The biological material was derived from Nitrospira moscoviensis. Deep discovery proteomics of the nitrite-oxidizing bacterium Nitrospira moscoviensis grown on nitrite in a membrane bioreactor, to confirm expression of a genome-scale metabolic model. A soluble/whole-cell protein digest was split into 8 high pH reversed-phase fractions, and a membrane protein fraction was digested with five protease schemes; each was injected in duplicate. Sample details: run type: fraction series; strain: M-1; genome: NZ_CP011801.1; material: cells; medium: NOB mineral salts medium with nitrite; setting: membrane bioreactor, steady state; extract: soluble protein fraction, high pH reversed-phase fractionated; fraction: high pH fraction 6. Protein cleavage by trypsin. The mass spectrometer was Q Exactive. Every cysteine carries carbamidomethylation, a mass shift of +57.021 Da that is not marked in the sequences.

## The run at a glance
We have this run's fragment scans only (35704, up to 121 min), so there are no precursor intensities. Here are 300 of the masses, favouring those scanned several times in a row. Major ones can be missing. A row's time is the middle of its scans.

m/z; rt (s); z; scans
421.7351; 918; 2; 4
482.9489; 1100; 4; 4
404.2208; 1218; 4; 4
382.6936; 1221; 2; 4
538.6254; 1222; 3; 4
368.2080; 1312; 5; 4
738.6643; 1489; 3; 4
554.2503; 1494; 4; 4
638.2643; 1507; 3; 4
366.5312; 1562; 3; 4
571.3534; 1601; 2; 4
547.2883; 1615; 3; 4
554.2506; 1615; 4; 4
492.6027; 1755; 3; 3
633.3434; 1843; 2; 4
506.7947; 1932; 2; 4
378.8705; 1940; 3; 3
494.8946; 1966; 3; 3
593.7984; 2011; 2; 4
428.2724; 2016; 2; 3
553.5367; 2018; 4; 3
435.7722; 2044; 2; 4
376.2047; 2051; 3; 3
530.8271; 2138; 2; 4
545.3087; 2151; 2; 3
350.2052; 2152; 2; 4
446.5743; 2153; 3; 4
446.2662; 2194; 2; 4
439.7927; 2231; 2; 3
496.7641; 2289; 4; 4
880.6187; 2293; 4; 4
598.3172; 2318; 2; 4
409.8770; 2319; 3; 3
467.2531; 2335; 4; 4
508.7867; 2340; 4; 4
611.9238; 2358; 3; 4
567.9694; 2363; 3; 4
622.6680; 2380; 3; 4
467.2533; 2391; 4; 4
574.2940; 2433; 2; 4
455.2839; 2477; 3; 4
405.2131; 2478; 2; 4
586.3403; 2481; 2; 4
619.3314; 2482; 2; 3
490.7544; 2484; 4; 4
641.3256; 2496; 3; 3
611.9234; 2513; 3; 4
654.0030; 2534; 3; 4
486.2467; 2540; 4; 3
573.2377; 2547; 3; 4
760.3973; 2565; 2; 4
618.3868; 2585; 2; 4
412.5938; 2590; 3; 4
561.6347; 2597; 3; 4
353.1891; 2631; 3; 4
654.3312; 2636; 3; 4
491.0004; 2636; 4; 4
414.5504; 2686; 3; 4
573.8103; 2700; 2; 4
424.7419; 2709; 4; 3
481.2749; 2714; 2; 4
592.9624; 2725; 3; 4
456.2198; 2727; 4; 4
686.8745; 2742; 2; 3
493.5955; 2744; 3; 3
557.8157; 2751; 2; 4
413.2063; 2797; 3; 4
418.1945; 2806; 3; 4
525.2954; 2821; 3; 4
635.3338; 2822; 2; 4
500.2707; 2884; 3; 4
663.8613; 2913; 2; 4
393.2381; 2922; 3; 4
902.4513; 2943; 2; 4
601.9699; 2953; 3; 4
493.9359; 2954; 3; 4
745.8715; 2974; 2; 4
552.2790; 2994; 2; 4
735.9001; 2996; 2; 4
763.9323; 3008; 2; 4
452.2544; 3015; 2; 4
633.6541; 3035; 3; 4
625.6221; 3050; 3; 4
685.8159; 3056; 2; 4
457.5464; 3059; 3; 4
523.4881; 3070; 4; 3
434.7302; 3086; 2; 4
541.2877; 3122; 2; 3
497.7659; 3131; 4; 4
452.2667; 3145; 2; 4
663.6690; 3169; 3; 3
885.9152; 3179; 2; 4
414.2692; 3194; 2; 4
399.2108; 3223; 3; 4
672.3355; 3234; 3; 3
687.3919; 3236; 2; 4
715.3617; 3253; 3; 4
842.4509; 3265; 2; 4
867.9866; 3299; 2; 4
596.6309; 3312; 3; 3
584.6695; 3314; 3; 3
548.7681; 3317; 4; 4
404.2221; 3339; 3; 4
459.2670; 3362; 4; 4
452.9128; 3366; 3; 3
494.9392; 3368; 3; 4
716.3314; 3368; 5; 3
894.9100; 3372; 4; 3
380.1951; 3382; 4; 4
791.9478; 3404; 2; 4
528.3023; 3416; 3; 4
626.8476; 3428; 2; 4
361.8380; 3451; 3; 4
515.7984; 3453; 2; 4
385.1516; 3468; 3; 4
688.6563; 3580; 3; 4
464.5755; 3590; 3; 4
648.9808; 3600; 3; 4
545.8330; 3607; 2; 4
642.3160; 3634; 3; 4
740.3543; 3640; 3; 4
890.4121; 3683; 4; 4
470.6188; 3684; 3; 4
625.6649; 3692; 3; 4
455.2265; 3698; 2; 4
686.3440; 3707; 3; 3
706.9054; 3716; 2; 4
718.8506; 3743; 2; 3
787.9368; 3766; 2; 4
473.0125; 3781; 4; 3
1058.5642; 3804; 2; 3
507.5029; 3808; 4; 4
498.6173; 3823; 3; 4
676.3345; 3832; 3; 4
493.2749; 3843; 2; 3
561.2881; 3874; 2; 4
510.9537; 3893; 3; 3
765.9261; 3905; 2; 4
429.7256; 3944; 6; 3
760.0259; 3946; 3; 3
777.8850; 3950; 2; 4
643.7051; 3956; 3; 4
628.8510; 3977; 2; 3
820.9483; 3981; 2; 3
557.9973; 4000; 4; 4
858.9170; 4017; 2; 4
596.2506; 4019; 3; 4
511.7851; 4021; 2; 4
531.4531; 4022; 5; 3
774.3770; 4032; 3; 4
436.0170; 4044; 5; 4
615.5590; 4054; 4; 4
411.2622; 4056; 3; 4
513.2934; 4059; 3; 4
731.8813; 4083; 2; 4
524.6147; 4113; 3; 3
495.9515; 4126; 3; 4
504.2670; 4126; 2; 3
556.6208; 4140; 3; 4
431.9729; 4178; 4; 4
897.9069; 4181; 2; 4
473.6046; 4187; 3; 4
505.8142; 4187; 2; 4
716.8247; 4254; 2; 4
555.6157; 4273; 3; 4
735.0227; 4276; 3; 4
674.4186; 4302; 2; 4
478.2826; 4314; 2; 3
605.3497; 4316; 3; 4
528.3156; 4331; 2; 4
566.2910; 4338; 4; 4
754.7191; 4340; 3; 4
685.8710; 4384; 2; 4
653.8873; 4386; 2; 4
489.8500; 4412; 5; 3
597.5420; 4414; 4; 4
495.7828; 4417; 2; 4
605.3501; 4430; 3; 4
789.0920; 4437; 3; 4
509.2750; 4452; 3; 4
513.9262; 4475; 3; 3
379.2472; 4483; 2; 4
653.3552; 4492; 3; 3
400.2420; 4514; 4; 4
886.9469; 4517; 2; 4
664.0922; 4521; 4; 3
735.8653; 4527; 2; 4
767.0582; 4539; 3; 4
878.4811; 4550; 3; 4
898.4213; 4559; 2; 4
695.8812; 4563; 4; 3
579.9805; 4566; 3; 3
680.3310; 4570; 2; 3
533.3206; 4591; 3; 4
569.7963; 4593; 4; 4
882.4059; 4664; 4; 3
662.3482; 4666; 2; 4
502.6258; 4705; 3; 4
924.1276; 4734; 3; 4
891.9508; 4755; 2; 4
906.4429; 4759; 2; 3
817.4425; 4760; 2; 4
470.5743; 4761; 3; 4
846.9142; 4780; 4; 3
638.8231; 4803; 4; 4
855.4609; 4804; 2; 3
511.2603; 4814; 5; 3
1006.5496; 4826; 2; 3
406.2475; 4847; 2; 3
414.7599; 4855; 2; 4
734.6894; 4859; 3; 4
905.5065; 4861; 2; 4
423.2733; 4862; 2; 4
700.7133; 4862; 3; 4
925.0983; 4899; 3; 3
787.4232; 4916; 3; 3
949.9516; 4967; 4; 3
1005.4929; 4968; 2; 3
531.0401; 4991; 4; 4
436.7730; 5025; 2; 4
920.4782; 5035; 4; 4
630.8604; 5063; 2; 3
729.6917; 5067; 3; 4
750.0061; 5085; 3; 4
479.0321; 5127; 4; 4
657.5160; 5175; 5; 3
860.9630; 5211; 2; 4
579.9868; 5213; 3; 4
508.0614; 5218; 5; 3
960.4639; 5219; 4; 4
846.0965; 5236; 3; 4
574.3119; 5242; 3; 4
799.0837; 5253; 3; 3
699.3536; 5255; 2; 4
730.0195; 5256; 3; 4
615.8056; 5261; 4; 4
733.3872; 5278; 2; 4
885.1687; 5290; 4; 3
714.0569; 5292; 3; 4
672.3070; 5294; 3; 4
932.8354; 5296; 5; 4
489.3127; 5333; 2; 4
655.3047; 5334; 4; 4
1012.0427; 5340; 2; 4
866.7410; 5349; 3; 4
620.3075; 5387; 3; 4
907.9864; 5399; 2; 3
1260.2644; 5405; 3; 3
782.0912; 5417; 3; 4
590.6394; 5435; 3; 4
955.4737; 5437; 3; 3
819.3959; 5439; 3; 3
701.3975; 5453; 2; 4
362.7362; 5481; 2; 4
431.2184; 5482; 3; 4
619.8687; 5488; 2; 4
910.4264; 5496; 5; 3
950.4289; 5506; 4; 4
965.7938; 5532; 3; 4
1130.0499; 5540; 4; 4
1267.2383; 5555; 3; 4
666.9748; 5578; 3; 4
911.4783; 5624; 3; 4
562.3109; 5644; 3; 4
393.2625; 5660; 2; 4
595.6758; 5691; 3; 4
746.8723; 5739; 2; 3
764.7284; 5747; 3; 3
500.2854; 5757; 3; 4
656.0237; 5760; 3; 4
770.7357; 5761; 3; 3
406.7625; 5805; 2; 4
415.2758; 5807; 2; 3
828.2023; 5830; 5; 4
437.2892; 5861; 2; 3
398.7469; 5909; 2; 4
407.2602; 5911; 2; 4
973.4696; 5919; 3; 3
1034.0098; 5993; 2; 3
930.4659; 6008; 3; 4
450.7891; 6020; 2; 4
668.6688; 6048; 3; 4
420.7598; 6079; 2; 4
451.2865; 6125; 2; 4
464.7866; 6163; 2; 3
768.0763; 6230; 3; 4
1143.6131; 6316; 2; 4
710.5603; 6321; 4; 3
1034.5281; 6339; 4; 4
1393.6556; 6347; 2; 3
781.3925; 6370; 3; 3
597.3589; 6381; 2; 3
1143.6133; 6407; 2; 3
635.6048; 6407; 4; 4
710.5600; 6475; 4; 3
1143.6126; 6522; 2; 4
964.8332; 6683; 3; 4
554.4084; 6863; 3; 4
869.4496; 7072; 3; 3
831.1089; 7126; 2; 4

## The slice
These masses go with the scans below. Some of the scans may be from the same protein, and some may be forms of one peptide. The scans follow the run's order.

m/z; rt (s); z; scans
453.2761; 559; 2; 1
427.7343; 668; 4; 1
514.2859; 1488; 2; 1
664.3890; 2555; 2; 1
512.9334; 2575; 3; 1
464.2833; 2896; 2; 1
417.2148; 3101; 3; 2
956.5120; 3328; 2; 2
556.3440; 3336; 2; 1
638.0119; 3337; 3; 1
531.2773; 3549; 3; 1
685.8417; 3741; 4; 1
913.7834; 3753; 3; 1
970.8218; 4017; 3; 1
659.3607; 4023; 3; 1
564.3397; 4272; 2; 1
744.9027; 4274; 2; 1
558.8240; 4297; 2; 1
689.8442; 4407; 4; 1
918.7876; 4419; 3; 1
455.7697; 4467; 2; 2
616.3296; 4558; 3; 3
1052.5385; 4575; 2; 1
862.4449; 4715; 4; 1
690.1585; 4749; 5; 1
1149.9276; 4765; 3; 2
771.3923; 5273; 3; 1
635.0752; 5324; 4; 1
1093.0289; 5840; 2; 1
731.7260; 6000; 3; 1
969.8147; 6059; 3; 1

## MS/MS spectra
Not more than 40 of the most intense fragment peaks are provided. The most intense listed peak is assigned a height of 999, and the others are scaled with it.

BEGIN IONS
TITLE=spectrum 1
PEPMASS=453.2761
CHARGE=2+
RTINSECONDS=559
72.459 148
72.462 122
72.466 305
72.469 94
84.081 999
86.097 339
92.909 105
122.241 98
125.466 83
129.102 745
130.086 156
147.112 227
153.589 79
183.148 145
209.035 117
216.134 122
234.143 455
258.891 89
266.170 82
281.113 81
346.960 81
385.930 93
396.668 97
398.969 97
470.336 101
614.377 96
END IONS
Plausible peptides:
1) KVM(ox)AIISK (confidence 0.90)
Protein: Fumarate hydratase class II (fumC, A0A0K2GC26)
Marked peaks: Imm-K-NH3 at 84.081; y1-H2O at 129.102; y2 at 234.143; Imm-L/I at 86.097; y1 at 147.112; y1-NH3 at 130.086; y2-H2O at 216.134

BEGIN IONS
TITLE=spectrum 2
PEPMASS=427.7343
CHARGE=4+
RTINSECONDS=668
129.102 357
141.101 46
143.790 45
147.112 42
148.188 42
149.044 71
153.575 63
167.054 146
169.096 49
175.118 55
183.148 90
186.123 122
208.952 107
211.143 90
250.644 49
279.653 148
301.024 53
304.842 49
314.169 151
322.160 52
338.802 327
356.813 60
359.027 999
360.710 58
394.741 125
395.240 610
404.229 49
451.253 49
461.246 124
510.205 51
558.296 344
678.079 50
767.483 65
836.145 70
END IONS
Plausible peptides:
1) NGSVVRPSPAGKPGGATR (confidence 0.60)
Protein: Fumarate hydratase class II (fumC, A0A0K2GC26), if the peptide is right
Marked peaks: y6 at 558.296; y6^2 at 279.653; y5 at 461.246; y1 at 175.118; y4 at 404.229

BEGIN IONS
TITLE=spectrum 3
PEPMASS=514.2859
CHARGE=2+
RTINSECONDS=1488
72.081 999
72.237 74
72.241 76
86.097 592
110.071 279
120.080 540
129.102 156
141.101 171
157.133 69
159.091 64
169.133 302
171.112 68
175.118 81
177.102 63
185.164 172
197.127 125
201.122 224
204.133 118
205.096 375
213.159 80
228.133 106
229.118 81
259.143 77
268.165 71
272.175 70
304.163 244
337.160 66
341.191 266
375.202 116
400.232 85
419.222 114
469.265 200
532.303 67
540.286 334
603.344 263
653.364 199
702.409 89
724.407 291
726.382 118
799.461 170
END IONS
Plausible peptides:
1) FGVAIAGAHGK (confidence 0.99)
Protein: UDP-N-acetylmuramate--L-alanine ligase (murC, A0A0K2G878)
Marked peaks: Imm-V at 72.081; Imm-L/I at 86.097; Imm-F at 120.080; b2 at 205.096; y6 at 540.286; y8 at 724.407; Imm-H at 110.071; y3 at 341.191; b3 at 304.163; y7 at 653.364; y1-H2O at 129.102; y2 at 204.133; b4 at 375.202; GVA internal at 228.133; VA internal at 171.112; AGAH internal at 337.160; a2 at 177.102

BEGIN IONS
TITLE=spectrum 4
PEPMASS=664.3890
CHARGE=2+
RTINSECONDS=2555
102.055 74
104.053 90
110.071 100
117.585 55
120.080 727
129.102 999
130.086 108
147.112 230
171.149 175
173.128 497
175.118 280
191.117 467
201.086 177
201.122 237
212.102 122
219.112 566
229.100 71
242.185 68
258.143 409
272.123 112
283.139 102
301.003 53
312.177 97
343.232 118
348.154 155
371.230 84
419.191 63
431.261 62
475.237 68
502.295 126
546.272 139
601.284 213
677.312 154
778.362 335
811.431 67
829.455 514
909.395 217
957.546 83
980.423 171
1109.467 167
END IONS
Plausible peptides:
1) SIGLKPMVAGNLK (confidence 0.99)
Protein: Oxidoreductase domain protein (NITMOv2_3407, A0A0K2GG17)
Marked peaks: y1-H2O at 129.102; y8 at 829.455; a2 at 173.128; b3 at 258.143; b2 at 201.122; y1 at 147.112; y5 at 502.295; a4 at 343.232; y1-NH3 at 130.086; Imm-M at 104.053; b4 at 371.230; y9 at 957.546; y2-H2O at 242.185; y4 at 431.261
Apparently also in the isolation window: FAEAMTMAYHR (2+), giving y1 at 175.118; b2 at 219.112; y2 at 312.177; b3 at 348.154; b4 at 419.191; y3 at 475.237; y4 at 546.272; y5 at 677.312; y6 at 778.362

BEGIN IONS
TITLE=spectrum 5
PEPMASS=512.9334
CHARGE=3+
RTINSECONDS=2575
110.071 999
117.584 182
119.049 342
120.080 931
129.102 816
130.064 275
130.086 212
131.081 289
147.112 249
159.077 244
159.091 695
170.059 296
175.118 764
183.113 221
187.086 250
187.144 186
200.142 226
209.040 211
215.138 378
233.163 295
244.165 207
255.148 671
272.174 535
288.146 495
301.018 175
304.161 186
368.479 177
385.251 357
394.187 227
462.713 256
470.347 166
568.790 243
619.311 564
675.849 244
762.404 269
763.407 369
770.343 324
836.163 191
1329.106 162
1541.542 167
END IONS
Plausible peptides:
1) WLTLVHPDDRER (confidence 0.99)
Protein: histidine kinase (NITMOv2_2688, A0A0K2GDR7)
Marked peaks: Imm-H at 110.071; y1 at 175.118; Imm-W at 159.091; y10^2 at 619.311; a2 at 272.174; y4^2 at 288.146; y6-NH3 at 770.343; y7^2 at 462.713; y11^2 at 675.849; y9^2 at 568.790; y6^2 at 394.187; y2 at 304.161

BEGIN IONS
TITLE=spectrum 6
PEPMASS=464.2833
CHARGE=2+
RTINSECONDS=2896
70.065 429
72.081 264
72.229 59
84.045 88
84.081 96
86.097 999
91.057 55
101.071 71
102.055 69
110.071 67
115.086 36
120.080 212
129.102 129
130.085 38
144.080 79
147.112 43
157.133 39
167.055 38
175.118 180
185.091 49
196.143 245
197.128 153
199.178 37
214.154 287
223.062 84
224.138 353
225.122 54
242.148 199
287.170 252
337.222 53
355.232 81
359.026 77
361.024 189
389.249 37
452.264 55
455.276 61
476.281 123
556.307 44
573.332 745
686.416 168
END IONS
Plausible peptides:
1) QLIPSLTR (confidence 0.99)
Protein: Fumarate hydratase class II (fumC, A0A0K2GC26)
Marked peaks: Imm-L/I at 86.097; y5 at 573.332; Imm-P at 70.065; b2-H2O at 224.138; a2 at 214.154; y5^2 at 287.170; b2 at 242.148; y1 at 175.118; y6 at 686.416; y4 at 476.281; Imm-Q-NH3 at 84.045; b3 at 355.232; a1 at 101.071; prec-H2O^2 at 455.276; b2-NH3 at 225.122; b3-H2O at 337.222; PS internal at 185.091; y5-NH3 at 556.307; y3 at 389.249

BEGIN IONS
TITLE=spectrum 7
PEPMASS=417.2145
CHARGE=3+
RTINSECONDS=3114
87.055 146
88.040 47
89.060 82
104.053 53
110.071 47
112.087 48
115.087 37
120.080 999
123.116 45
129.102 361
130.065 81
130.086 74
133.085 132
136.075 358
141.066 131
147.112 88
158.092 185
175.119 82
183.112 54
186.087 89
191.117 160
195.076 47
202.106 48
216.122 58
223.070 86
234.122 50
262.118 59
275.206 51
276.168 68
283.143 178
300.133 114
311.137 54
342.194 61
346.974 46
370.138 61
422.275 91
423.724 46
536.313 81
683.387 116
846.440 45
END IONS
Plausible peptides:
1) NAAFYFNFKK (confidence 0.99)
Protein: Serine-glyoxylate transaminase (sgaA, A0A0K2GGS4)
Marked peaks: Imm-F at 120.080; y1-H2O at 129.102; Imm-Y at 136.075; a2 at 158.092; FY-CO internal at 283.143; a1 at 87.055; y5 at 683.387; y3 at 422.275; b2 at 186.087; y1 at 147.112; y4 at 536.313; y1-NH3 at 130.086; FK internal at 276.168; y5^2 at 342.194; FN internal at 262.118; FY internal at 311.137; y2 at 275.206; FN-CO internal at 234.122; y6^2 at 423.724; y6 at 846.440

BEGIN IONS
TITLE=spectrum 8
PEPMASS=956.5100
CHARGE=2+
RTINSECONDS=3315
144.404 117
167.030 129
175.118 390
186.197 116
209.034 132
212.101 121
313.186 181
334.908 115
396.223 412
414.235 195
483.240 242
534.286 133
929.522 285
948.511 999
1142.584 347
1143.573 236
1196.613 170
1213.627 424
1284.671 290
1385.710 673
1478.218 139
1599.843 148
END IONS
Plausible peptides:
1) LAQTITAAGHPSVTFIER (confidence 0.90)
Protein: UDP-N-acetylmuramate--L-alanine ligase (murC, A0A0K2G878)
Marked peaks: y8 at 948.511; y13 at 1385.710; y11 at 1213.627; b4-H2O at 396.223; y1 at 175.118; y10 at 1142.584; y12 at 1284.671; b4 at 414.235; b3 at 313.186; y15 at 1599.843; y9-H2O^2 at 534.286

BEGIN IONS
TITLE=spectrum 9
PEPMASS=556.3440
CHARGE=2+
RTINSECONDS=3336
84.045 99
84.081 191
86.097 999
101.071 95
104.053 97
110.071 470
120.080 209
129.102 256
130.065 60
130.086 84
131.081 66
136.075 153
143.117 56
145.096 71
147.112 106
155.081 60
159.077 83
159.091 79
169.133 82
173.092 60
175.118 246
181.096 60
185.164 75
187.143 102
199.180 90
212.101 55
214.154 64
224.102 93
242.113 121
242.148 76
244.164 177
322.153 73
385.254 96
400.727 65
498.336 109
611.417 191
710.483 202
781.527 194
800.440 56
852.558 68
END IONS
Plausible peptides:
1) GTTAAVLLPLR (confidence 0.99)
Protein: histidine kinase (NITMOv2_2688, A0A0K2GDR7)
Marked peaks: Imm-L/I at 86.097; y1 at 175.118; y6 at 710.483; y7 at 781.527; y5 at 611.417; b3-H2O at 242.113; y4 at 498.336; y3 at 385.254; b2 at 159.077; AAV internal at 242.148; TA-CO internal at 145.096; y8 at 852.558; a2 at 131.081; TA internal at 173.092; TA-H2O internal at 155.081

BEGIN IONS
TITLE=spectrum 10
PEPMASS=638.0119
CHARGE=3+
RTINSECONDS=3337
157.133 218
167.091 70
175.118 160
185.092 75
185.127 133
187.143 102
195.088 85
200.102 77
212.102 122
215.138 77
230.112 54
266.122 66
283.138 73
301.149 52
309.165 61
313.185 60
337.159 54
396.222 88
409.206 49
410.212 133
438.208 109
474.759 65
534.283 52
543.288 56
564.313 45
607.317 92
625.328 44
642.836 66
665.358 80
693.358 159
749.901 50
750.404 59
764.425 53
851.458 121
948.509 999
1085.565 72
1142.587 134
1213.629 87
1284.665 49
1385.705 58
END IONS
Same neutral mass as scan 8, in a different charge state and at about the same time. Recurring here: that scan's b3, y1, y8, y10, y11, y12 and y13.
Plausible peptides:
1) LAQTITAAGHPSVTFIER (confidence 0.99)
Protein: UDP-N-acetylmuramate--L-alanine ligase (murC, A0A0K2G878)
Marked peaks: y8 at 948.509; a2 at 157.133; y1 at 175.118; y13^2 at 693.358; y10 at 1142.587; b2 at 185.127; QT-H2O internal at 212.102; y7 at 851.458; TI-CO internal at 187.143; y11^2 at 607.317; b4-H2O at 396.222; y11 at 1213.629; GH internal at 195.088; y5 at 665.358; TI internal at 215.138; AQ internal at 200.102; PS internal at 185.092; AQT-H2O internal at 283.138; y9 at 1085.565; GH-CO internal at 167.091; AGH internal at 266.122; y12^2 at 642.836; y8^2 at 474.759; b3 at 313.185; y14^2 M+1 at 750.404; y13 at 1385.705; y9^2 at 543.288; QT internal at 230.112; AAGH internal at 337.159; y6 at 764.425; y9-H2O^2 at 534.283; AQT internal at 301.149; y14^2 at 749.901; y12 at 1284.665; y4 at 564.313

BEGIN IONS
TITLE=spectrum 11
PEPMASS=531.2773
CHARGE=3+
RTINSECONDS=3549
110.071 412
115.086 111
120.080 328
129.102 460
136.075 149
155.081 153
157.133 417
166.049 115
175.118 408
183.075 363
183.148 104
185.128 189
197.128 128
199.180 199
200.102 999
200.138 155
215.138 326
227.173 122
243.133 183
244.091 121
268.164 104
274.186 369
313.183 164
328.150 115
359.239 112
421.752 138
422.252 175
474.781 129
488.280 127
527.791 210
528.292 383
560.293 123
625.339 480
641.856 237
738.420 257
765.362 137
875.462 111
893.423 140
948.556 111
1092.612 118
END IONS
Plausible peptides:
1) ATDVALKQWGAEFR (confidence 0.60)
Protein: UDP-N-acetylmuramate--L-alanine ligase (murC, A0A0K2G878), if the peptide is right
Marked peaks: y1 at 175.118; Imm-F at 120.080; b2-H2O at 155.081; y7 at 893.423; y6 at 765.362

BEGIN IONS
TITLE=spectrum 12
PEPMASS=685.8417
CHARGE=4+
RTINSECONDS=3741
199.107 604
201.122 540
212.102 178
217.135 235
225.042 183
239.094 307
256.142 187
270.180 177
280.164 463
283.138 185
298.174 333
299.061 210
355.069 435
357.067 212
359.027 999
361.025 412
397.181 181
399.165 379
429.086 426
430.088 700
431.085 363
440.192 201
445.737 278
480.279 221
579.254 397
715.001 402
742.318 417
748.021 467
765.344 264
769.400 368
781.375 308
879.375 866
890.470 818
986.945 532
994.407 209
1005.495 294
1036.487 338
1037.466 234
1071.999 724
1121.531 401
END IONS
Plausible peptides:
1) LSPTVVAVTNLDREHLDHYGSMER picked at isotope +1 (confidence 0.90)
Protein: UDP-N-acetylmuramate--L-alanine ligase (murC, A0A0K2G878)
Marked peaks: y7 at 879.375; y18^2 at 1071.999; PT internal at 199.107; b2 at 201.122; y16^2 at 986.945; y19^3 at 748.021; b3-H2O at 280.164; y6 at 742.318; y18^3 at 715.001; y19^2 at 1121.531; y5 at 579.254; y17^2 at 1036.487; b3 at 298.174; y12^2 at 765.344; b5-H2O at 480.279; y8 at 994.407; y7^2 at 440.192; a3 at 270.180

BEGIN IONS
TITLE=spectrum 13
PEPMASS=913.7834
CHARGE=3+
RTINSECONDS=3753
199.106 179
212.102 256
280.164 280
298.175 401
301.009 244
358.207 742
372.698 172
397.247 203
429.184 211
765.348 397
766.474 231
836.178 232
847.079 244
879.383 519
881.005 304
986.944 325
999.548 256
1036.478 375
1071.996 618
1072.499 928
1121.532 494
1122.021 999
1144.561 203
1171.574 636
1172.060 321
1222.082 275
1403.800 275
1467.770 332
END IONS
Plausible peptides:
1) LSPTVVAVTNLDREHLDHYGSMER (confidence 0.90)
Protein: UDP-N-acetylmuramate--L-alanine ligase (murC, A0A0K2G878)
Marked peaks: y18^2 M+1 at 1072.499; y18^2 at 1071.996; y7 at 879.383; y19^2 at 1121.532; b3 at 298.175; y12^2 at 765.348; y17^2 at 1036.478; y16^2 at 986.944; b3-H2O at 280.164; y22^3 at 847.079; b21-NH3^2 at 1144.561

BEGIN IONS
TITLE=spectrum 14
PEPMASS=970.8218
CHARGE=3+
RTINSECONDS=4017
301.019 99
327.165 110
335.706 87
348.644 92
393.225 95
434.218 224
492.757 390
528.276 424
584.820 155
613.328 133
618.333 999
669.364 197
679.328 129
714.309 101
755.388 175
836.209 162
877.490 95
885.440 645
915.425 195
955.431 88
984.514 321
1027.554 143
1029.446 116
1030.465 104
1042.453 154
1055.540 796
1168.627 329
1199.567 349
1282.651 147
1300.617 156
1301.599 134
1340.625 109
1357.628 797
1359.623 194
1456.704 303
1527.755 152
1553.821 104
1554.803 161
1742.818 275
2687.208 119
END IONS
Plausible peptides:
1) RAQEALSEVALGGTAVGTGLNCHPQFAR (confidence 0.99)
Protein: Fumarate hydratase class II (fumC, A0A0K2GC26)
Marked peaks: y5 at 618.333; y12 at 1357.628; b10 at 1055.540; b8 at 885.440; b10^2 at 528.276; b9^2 at 492.757; y10 at 1199.567; b11 at 1168.627; b9 at 984.514; y13 at 1456.704; y17 at 1742.818; b8-H2O^2 at 434.218; b6 at 669.364; y7 at 915.425; y6 at 755.388; y11 at 1300.617; b11^2 at 584.820; y14 at 1527.755; b13 at 1282.651; a10 at 1027.554; b12^2 at 613.328; y12^2 at 679.328; y12-NH3 at 1340.625; b16 at 1553.821; y3 at 393.225

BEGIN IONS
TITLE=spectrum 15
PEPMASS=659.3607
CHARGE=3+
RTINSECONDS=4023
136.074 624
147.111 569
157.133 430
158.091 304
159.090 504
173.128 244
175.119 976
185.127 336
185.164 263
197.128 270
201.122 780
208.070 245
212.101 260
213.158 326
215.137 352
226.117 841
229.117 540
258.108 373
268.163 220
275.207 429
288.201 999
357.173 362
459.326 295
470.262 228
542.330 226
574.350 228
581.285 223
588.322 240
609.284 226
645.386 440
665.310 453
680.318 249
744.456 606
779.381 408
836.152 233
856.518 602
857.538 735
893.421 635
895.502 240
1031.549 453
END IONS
Plausible peptides:
1) VEWGHAVNPQLVADALKK picked at isotope +1 (confidence 0.98)
Protein: Serine-glyoxylate transaminase (sgaA, A0A0K2GGS4)
Marked peaks: a2 at 201.122; y8 at 857.538; b8 at 893.421; y7 at 744.456; y1 at 147.111; b2 at 229.117; Imm-W at 159.090; y6 at 645.386; y2 at 275.207; b7 at 779.381; ADA internal at 258.108; VADA internal at 357.173; y4 at 459.326; b6 at 680.318; y5 at 574.350; b5 at 609.284

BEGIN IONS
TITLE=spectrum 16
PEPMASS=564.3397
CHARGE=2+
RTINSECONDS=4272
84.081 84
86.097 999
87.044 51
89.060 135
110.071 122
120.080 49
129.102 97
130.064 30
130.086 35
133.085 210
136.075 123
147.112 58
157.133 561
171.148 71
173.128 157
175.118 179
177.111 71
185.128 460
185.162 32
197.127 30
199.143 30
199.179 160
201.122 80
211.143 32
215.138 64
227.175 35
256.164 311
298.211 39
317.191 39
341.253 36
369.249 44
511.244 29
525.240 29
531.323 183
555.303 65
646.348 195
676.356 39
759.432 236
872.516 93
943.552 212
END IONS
Plausible peptides:
1) AIALLDTLAAR (confidence 0.99)
Protein: PIN domain-containing protein (NITMOv2_3055, A0A0K2GF36)
Marked peaks: Imm-L/I at 86.097; a2 at 157.133; b2 at 185.128; b3 at 256.164; y7 at 759.432; y9 at 943.552; y6 at 646.348; y5 at 531.323; y1 at 175.118; LL-CO internal at 199.179; y8 at 872.516; TL internal at 215.138; b4 at 369.249; IAL internal at 298.211; y3 at 317.191; a4 at 341.253; LL internal at 227.175; TL-H2O internal at 197.127

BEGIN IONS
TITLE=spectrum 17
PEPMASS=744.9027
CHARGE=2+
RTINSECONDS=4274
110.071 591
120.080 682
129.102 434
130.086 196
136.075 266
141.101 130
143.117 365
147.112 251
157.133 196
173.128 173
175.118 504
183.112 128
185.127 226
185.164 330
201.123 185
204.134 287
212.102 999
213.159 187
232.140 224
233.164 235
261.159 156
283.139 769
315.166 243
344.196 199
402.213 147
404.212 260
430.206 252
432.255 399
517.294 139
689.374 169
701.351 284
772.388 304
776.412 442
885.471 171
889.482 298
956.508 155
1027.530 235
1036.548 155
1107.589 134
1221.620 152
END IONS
Plausible peptides:
1) AVPNAFISTALAEGK (confidence 0.99)
Protein: DNA polymerase, beta domain protein region (NITMOv2_1939, A0A0K2GBN1)
Marked peaks: PNA internal at 283.139; Imm-F at 120.080; y8 at 776.412; y1-H2O at 129.102; a2 at 143.117; y9 at 889.482; y2 at 204.134; y4 at 404.212; PNAF internal at 430.206; y1 at 147.112; y3-H2O at 315.166; y1-NH3 at 130.086; y7 at 689.374; y10 at 1036.548; y12 at 1221.620; y5 at 517.294; y11 at 1107.589
Apparently also in the isolation window: FLTVAALAGPDGTVR (2+), giving y1 at 175.118; b2 at 261.159; y4 at 432.255; y7 at 701.351; y8 at 772.388; y9 at 885.471; y10 at 956.508

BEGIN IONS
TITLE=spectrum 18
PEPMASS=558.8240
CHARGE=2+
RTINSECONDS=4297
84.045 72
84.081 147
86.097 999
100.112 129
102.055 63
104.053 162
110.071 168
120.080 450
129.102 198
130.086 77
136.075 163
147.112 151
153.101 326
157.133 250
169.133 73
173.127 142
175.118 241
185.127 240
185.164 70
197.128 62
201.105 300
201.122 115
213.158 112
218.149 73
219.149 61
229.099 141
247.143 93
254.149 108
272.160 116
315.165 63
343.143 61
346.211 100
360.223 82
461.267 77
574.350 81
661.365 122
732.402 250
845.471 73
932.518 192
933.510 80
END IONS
Plausible peptides:
1) LASLAMELIR (confidence 0.99)
Protein: DNA2/NAM7 helicase helicase domain-containing protein (NITMOv2_0128, A0A0K2G6J9)
Marked peaks: Imm-L/I at 86.097; y6 at 732.402; a2 at 157.133; y1 at 175.118; b2 at 185.127; y8 at 932.518; Imm-M at 104.053; SL-CO internal at 173.127; y5 at 661.365; b3 at 272.160; SL internal at 201.122; b3-H2O at 254.149; Imm-E-H2O at 84.045; Imm-E at 102.055

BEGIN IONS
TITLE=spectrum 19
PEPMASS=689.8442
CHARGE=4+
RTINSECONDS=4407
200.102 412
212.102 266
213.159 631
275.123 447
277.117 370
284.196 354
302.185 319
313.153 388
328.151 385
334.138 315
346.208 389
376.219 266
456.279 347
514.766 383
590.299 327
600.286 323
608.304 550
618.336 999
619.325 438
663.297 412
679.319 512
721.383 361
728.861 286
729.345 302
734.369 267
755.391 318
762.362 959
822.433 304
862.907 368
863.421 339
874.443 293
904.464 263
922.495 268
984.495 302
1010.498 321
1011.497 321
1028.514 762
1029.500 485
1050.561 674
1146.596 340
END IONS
Plausible peptides:
1) AQEALSEVALGGTAVGTGLNCHPQFAR picked at isotope +2 (confidence 0.90)
Protein: Fumarate hydratase class II (fumC, A0A0K2GC26)
Marked peaks: y5 at 618.336; y12^2 at 679.319; y18^3 at 619.325; b2 at 200.102; y17-H2O^2 at 862.907; VAL internal at 284.196; y17-NH3^2 at 863.421; y10^2 at 600.286; y6 at 755.391; b7 at 729.345; y13^2 at 728.861

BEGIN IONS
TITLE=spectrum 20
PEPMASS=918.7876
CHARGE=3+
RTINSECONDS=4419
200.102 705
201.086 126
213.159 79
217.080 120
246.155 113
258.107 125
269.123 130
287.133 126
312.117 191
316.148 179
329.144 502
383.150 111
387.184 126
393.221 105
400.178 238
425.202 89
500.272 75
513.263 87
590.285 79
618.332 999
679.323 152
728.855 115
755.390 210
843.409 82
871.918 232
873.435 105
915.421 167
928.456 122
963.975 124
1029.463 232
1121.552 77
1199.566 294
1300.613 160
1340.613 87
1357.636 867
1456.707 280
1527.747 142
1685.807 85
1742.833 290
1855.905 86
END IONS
Against scan 14, this peptide measures about 156.10 Da lighter. Recurring here: scan 14's y7, y10, y11, y12, y12^2, y13, y14 and y17. Shifted by that mass: that scan's b6 to 513.263 (b5 here).
Plausible peptides:
1) AQEALSEVALGGTAVGTGLNCHPQFAR (confidence 0.99)
Protein: Fumarate hydratase class II (fumC, A0A0K2GC26)
Marked peaks: y5 at 618.332; y12 at 1357.636; b2 at 200.102; b3 at 329.144; y10 at 1199.566; y17 at 1742.833; y13 at 1456.707; b4 at 400.178; y17^2 at 871.918; y8 at 1029.463; y6 at 755.390; b3-NH3 at 312.117; SEV internal at 316.148; y7 at 915.421; y11 at 1300.613; y12^2 at 679.323; y14 at 1527.747; SEVA internal at 387.184; GGTA internal at 287.133; EA internal at 201.086; QE internal at 258.107; y19^2 at 963.975; y18^2 at 928.456; SE internal at 217.080; y13^2 at 728.855; y2 at 246.155; b4-NH3 at 383.150; y3 at 393.221; b5 at 513.263; y12-NH3 at 1340.613; y18 at 1855.905; y16 at 1685.807; y16^2 at 843.409; y22^2 at 1121.552

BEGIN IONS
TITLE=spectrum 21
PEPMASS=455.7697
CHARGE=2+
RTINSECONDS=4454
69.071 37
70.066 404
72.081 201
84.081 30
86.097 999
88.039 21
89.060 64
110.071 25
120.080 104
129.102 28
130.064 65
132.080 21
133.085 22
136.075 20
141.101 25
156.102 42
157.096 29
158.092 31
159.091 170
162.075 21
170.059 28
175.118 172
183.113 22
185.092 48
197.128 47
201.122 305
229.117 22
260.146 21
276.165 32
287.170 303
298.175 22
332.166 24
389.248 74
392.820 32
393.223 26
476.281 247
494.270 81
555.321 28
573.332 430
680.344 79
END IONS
Against scan 6, this peptide measures about 17.03 Da lighter. The peaks in common include scan 6's y1, y3, y4, y5 and y5^2.
Plausible peptides:
1) (pyro)-QLIPSLTR (confidence 0.99)
Protein: Fumarate hydratase class II (fumC, A0A0K2GC26)
Marked peaks: Imm-L/I at 86.097; y5 at 573.332; Imm-P at 70.066; SL internal at 201.122; y5^2 at 287.170; y4 at 476.281; y1 at 175.118; y3 at 389.248; PS internal at 185.092; a2 at 197.128; y2 at 276.165; y1-NH3 at 158.092; PS-CO internal at 157.096; y5-H2O at 555.321; IPS internal at 298.175; SL-H2O internal at 183.113

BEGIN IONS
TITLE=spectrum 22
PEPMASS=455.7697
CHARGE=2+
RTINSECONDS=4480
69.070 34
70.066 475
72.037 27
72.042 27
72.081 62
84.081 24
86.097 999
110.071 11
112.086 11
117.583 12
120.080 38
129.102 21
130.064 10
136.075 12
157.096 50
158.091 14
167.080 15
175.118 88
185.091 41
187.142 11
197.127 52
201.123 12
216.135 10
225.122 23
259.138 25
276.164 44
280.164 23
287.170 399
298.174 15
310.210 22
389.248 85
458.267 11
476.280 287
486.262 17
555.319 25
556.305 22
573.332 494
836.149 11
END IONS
Same precursor as scan 21 and at about the same time. Recurring here: that scan's y1, y2, y3, y4, y5 and y5^2.
Plausible peptides:
1) (pyro)-QLIPSLTR (confidence 0.99)
Protein: Fumarate hydratase class II (fumC, A0A0K2GC26)
Marked peaks: Imm-L/I at 86.097; y5 at 573.332; Imm-P at 70.066; y5^2 at 287.170; y4 at 476.280; y1 at 175.118; y3 at 389.248; a2 at 197.127; PS-CO internal at 157.096; y2 at 276.164; PS internal at 185.091; y5-H2O at 555.319; y2-NH3 at 259.138; IPS-H2O internal at 280.164; b2 at 225.122; a3 at 310.210; y5-NH3 at 556.305; IPS internal at 298.174; PS-H2O internal at 167.080; y1-NH3 at 158.091; SL internal at 201.123; Imm-R-NH3 at 112.086; y4-H2O at 458.267

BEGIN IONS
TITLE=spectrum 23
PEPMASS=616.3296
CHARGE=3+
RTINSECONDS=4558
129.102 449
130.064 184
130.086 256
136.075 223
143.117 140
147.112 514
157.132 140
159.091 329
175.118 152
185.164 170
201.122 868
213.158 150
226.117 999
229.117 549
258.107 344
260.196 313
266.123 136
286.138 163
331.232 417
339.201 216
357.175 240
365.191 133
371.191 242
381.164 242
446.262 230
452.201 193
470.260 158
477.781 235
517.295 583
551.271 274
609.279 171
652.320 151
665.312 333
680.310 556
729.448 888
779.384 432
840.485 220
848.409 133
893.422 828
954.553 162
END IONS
Plausible peptides:
1) VEWGHAVNPQLVADALK (confidence 0.99)
Protein: Serine-glyoxylate transaminase (sgaA, A0A0K2GGS4)
Marked peaks: PQ internal at 226.117; y7 at 729.448; a2 at 201.122; b8 at 893.422; y5 at 517.295; b6 at 680.310; b2 at 229.117; y1 at 147.112; y1-H2O at 129.102; b7 at 779.384; y3 at 331.232; ADA internal at 258.107; Imm-W at 159.091; y2 at 260.196; y1-NH3 at 130.086; WGH internal at 381.164; ADAL internal at 371.191; VADA internal at 357.175; y9^2 at 477.781; y4 at 446.262; y8-NH3 at 840.485; PQL internal at 339.201; WGHA internal at 452.201; b5 at 609.279; LV-CO internal at 185.164; VAD internal at 286.138; y9 at 954.553; a6 at 652.320; LV internal at 213.158; GHA internal at 266.123; GHAV internal at 365.191

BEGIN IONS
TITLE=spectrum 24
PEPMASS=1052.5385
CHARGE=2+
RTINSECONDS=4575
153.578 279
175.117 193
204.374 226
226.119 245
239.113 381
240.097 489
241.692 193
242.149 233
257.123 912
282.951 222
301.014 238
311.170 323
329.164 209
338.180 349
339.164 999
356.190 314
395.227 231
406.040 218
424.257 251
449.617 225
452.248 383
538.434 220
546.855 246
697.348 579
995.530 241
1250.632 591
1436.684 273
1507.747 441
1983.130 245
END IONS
Plausible peptides:
1) QQVLQAWGGPQTINTSFTK (confidence 0.90)
Protein: Uncharacterized protein (NITMOv2_2369, A0A0K2GD43)
Marked peaks: b3-NH3 at 339.164; b2 at 257.123; y12 at 1250.632; y6 at 697.348; b2-NH3 at 240.097; y14 at 1507.747; b4-NH3 at 452.248; b2-H2O at 239.113; b3-H2O at 338.180; b3 at 356.190; PQ internal at 226.119; LQ internal at 242.149; y3 at 395.227

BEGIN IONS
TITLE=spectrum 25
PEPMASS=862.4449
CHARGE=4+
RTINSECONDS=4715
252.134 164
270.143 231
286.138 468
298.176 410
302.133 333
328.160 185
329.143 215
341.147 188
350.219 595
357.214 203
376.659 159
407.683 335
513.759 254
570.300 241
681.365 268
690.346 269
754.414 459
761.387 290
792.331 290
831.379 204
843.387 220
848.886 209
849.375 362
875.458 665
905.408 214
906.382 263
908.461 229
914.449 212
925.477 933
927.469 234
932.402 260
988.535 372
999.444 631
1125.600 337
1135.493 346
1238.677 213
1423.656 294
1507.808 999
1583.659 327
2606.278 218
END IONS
Plausible peptides:
1) LVHPNDHVNLGQSSNDVIPTAIHIAASETIQR (confidence 0.90)
Protein: Fumarate hydratase class II (fumC, A0A0K2GC26)
Marked peaks: y14 at 1507.808; y8 at 875.458; b3 at 350.219; y14^2 at 754.414; y9 at 988.535; y10 at 1125.600; b9^2 at 513.759; b10^2 at 570.300; PTA internal at 270.143; NDV internal at 329.143; y11 at 1238.677; PTA-H2O internal at 252.134

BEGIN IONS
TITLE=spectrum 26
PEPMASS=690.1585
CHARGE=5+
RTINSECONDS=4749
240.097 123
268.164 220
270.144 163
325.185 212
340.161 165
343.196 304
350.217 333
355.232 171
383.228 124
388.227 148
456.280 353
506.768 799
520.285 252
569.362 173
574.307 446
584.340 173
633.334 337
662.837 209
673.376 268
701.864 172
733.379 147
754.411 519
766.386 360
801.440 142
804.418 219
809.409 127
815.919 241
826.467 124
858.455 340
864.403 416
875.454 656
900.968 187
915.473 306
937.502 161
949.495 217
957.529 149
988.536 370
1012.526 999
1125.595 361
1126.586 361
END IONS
The same neutral mass as scan 25, at another charge. Shared peaks include scan 25's b3, y8, y9, y10 and y14^2.
Plausible peptides:
1) LVHPNDHVNLGQSSNDVIPTAIHIAASETIQR (confidence 0.90)
Protein: Fumarate hydratase class II (fumC, A0A0K2GC26)
Marked peaks: y8 at 875.454; y14^2 at 754.411; b16^2 at 864.403; y9 at 988.536; y10 at 1125.595; b3 at 350.217; TIQ internal at 343.196; PTAIH internal at 520.285; y7 at 804.418; TIQ-H2O internal at 325.185; b12^2 at 662.837; PTA internal at 270.144; y6 at 733.379; IPTA internal at 383.228

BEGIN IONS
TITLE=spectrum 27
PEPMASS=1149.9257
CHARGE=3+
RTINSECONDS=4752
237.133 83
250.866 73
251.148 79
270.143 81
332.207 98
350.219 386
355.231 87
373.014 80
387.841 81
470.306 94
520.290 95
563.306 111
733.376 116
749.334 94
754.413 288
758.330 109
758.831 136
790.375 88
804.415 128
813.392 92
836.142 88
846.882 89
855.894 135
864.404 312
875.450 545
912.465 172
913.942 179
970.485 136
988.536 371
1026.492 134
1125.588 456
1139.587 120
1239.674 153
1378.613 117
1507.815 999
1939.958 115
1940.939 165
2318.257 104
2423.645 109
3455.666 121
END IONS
Plausible peptides:
1) LVHPNDHVNLGQSSNDVIPTAIHIAASETIQR picked at isotope +1 (confidence 0.90)
Protein: Fumarate hydratase class II (fumC, A0A0K2GC26)
Marked peaks: y14 at 1507.815; y8 at 875.450; y10 at 1125.588; b3 at 350.219; y9 at 988.536; b16^2 at 864.404; y14^2 at 754.413; b17^2 at 913.942; b8 at 912.465; b18^2 at 970.485; b16-NH3^2 at 855.894; b9 at 1026.492; y7 at 804.415; b10 at 1139.587; y6 at 733.376; b18 at 1939.958; y10^2 at 563.306; b3-H2O at 332.207; b7 at 813.392; VH internal at 237.133; PTA internal at 270.143; IH internal at 251.148

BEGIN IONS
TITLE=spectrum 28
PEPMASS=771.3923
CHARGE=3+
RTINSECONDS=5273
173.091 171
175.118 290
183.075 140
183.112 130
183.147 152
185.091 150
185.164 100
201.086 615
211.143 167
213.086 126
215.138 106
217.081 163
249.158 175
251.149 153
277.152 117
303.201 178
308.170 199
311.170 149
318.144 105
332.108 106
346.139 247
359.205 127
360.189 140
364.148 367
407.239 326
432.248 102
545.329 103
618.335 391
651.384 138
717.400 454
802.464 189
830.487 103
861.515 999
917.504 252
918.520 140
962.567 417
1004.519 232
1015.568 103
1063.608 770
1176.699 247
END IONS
Plausible peptides:
1) IHGVPNVLSEDFSDGSLLEGVK (confidence 0.99)
Protein: PIN domain-containing protein (NITMOv2_3055, A0A0K2GF36)
Marked peaks: b7 at 717.400; b6 at 618.335; b4 at 407.239; b9 at 917.504; y10 at 1004.519; b3 at 308.170; y8 at 802.464; y3 at 303.201; b2 at 251.149; VPN internal at 311.170; b7^2 at 359.205; SED internal at 332.108; b8 at 830.487; y5 at 545.329; y4 at 432.248
Apparently also in the isolation window: EAYLTTPIYSLIR (2+), giving y1 at 175.118; b2 at 201.086; b3 at 364.148; y5 at 651.384; y7 at 861.515; y8 at 962.567; y9 at 1063.608; y10 at 1176.699

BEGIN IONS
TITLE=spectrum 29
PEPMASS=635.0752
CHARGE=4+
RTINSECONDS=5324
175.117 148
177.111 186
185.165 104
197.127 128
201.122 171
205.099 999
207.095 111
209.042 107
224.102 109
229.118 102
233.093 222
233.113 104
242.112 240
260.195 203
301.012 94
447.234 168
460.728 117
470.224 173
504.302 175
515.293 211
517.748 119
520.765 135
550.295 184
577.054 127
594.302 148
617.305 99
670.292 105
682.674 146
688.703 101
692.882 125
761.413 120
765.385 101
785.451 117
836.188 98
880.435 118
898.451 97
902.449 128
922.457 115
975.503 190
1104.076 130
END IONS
Plausible peptides: unknown

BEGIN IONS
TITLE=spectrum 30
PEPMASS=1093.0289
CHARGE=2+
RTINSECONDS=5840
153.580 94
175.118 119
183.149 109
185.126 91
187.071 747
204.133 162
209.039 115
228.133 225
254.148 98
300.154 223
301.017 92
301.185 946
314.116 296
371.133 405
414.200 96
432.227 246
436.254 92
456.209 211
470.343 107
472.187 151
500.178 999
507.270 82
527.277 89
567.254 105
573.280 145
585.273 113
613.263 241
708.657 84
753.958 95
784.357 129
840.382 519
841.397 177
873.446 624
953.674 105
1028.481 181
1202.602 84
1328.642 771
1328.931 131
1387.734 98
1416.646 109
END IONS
Plausible peptides:
1) CGLGEINLPETQPGSSIMPGK (confidence 0.90)
Protein: Fumarate hydratase class II (fumC, A0A0K2GC26)
Marked peaks: y3 at 301.185; y13 at 1328.642; y9 at 873.446; b8-NH3 at 840.382; y4 at 432.227; GLG internal at 228.133; LGE internal at 300.154; PETQ internal at 456.209; y2 at 204.133

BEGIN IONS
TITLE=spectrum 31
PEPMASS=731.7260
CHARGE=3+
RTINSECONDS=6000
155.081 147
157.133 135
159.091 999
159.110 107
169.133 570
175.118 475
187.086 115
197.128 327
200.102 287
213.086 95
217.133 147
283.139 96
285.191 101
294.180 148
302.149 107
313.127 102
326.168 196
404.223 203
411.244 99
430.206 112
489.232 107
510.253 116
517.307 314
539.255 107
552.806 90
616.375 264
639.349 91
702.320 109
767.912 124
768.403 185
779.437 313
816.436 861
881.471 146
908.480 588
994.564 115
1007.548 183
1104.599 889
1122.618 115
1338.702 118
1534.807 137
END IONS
Plausible peptides:
1) AGALTFPPVTDQLLEEVVHR picked at isotope +1 (confidence 0.99)
Protein: DNA polymerase, beta domain protein region (NITMOv2_1939, A0A0K2GBN1)
Marked peaks: y9-H2O at 1104.599; y14^2 at 816.436; y1 at 175.118; b3 at 200.102; y6 at 768.403; PPV internal at 294.180; y7 at 881.471; y13 at 1534.807; y13^2 at 767.912; y11 at 1338.702; PPVTD internal at 510.253; y9 at 1122.618; y8 at 994.564; y3 at 411.244; y5 at 639.349; y9-H2O^2 at 552.806

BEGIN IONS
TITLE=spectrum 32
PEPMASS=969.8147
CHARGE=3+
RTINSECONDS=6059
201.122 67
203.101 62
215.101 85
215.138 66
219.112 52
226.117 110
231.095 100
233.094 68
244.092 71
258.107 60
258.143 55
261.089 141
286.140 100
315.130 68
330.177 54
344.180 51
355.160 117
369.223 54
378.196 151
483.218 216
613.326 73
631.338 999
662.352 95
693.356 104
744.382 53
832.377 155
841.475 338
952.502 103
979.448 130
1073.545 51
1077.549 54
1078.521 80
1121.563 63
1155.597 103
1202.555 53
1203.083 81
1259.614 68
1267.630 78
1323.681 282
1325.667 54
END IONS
Plausible peptides:
1) AFDQADALFVTEIYPAGEQPIPGVSGSK (confidence 0.90)
Protein: UDP-N-acetylmuramate--L-alanine ligase (murC, A0A0K2G878)
Marked peaks: y7 at 631.338; y9 at 841.475; y14 at 1323.681; PAGEQ internal at 483.218; b8 at 832.377; y4 at 378.196; b9 at 979.448; EQP internal at 355.160; QP internal at 226.117; y12 at 1155.597; y10-NH3 at 952.502; TE internal at 231.095; y14^2 at 662.352; b10 at 1078.521; y7-H2O at 613.326; DQ internal at 244.092; DQA internal at 315.130; VT internal at 201.122; TE-CO internal at 203.101; EQ internal at 258.107; b2 at 219.112; TEI internal at 344.180

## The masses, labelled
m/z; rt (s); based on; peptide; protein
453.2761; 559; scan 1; KVM(ox)AIISK; fumC
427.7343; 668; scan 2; NGSVVRPSPAGKPGGATR (uncertain); fumC, if the peptide is right
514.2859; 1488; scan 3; FGVAIAGAHGK; murC
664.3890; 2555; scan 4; SIGLKPMVAGNLK; Oxidoreductase domain protein (A0A0K2GG17)
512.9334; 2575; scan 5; WLTLVHPDDRER; histidine kinase (A0A0K2GDR7)
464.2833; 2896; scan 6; QLIPSLTR; fumC
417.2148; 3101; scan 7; NAAFYFNFKK; sgaA
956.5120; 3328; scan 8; LAQTITAAGHPSVTFIER; murC
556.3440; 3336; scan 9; GTTAAVLLPLR; histidine kinase (A0A0K2GDR7)
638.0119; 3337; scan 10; LAQTITAAGHPSVTFIER; murC
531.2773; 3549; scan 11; ATDVALKQWGAEFR (uncertain); murC, if the peptide is right
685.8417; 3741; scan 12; LSPTVVAVTNLDREHLDHYGSMER picked at isotope +1; murC
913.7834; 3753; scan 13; LSPTVVAVTNLDREHLDHYGSMER; murC
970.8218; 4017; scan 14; RAQEALSEVALGGTAVGTGLNCHPQFAR; fumC
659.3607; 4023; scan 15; VEWGHAVNPQLVADALKK picked at isotope +1; sgaA
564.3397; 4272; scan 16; AIALLDTLAAR; PIN domain-containing protein (A0A0K2GF36)
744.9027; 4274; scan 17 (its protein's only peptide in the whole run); AVPNAFISTALAEGK; DNA polymerase, beta domain protein region (A0A0K2GBN1) (rests on one peptide)
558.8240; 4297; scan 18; LASLAMELIR; DNA2/NAM7 helicase helicase domain-containing protein (A0A0K2G6J9)
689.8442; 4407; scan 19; AQEALSEVALGGTAVGTGLNCHPQFAR picked at isotope +2; fumC
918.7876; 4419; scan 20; AQEALSEVALGGTAVGTGLNCHPQFAR; fumC
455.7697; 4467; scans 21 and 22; (pyro)-QLIPSLTR; fumC
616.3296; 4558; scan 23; VEWGHAVNPQLVADALK; sgaA
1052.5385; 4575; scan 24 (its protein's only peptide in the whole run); QQVLQAWGGPQTINTSFTK; Uncharacterized protein (A0A0K2GD43) (rests on one peptide)
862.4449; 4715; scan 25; LVHPNDHVNLGQSSNDVIPTAIHIAASETIQR; fumC
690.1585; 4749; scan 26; LVHPNDHVNLGQSSNDVIPTAIHIAASETIQR; fumC
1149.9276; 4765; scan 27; LVHPNDHVNLGQSSNDVIPTAIHIAASETIQR picked at isotope +1; fumC
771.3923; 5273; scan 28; IHGVPNVLSEDFSDGSLLEGVK; PIN domain-containing protein (A0A0K2GF36)
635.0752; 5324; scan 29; unlabelled; -
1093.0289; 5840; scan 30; CGLGEINLPETQPGSSIMPGK; fumC
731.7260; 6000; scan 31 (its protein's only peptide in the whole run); AGALTFPPVTDQLLEEVVHR picked at isotope +1; DNA polymerase, beta domain protein region (A0A0K2GBN1) (rests on one peptide)
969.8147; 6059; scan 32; AFDQADALFVTEIYPAGEQPIPGVSGSK; murC

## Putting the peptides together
- Scans 1, 6, 14, 19, 20, 21, 22, 25, 26, 27 and 30: 6 peptides of Fumarate hydratase class II (fumC, A0A0K2GC26). These scans cover residues 141-180, 231-266 and 318-338 of its 485 residues. Scan 2 may belong here too.
- Scans 3, 8, 10, 12, 13 and 32: 4 peptides of UDP-N-acetylmuramate--L-alanine ligase (murC, A0A0K2G878). These scans cover residues 142-152, 207-230 and 413-458 of its 499 residues. Scan 11 may belong here too.
- Scans 5 and 9: 2 peptides of histidine kinase (NITMOv2_2688, A0A0K2GDR7). These scans cover residues 449-460 and 907-917 of its 939 residues.
- Scans 7, 15 and 23: 3 peptides of Serine-glyoxylate transaminase (sgaA, A0A0K2GGS4). These scans cover residues 108-125 and 217-226 of its 380 residues.
- Scans 16 and 28: 2 peptides of PIN domain-containing protein (NITMOv2_3055, A0A0K2GF36). These scans cover residues 29-39 and 115-136 of its 152 residues.
- Scans 17 and 31: 2 peptides of DNA polymerase, beta domain protein region (NITMOv2_1939, A0A0K2GBN1). These scans cover residues 2-21 and 93-107 of its 112 residues.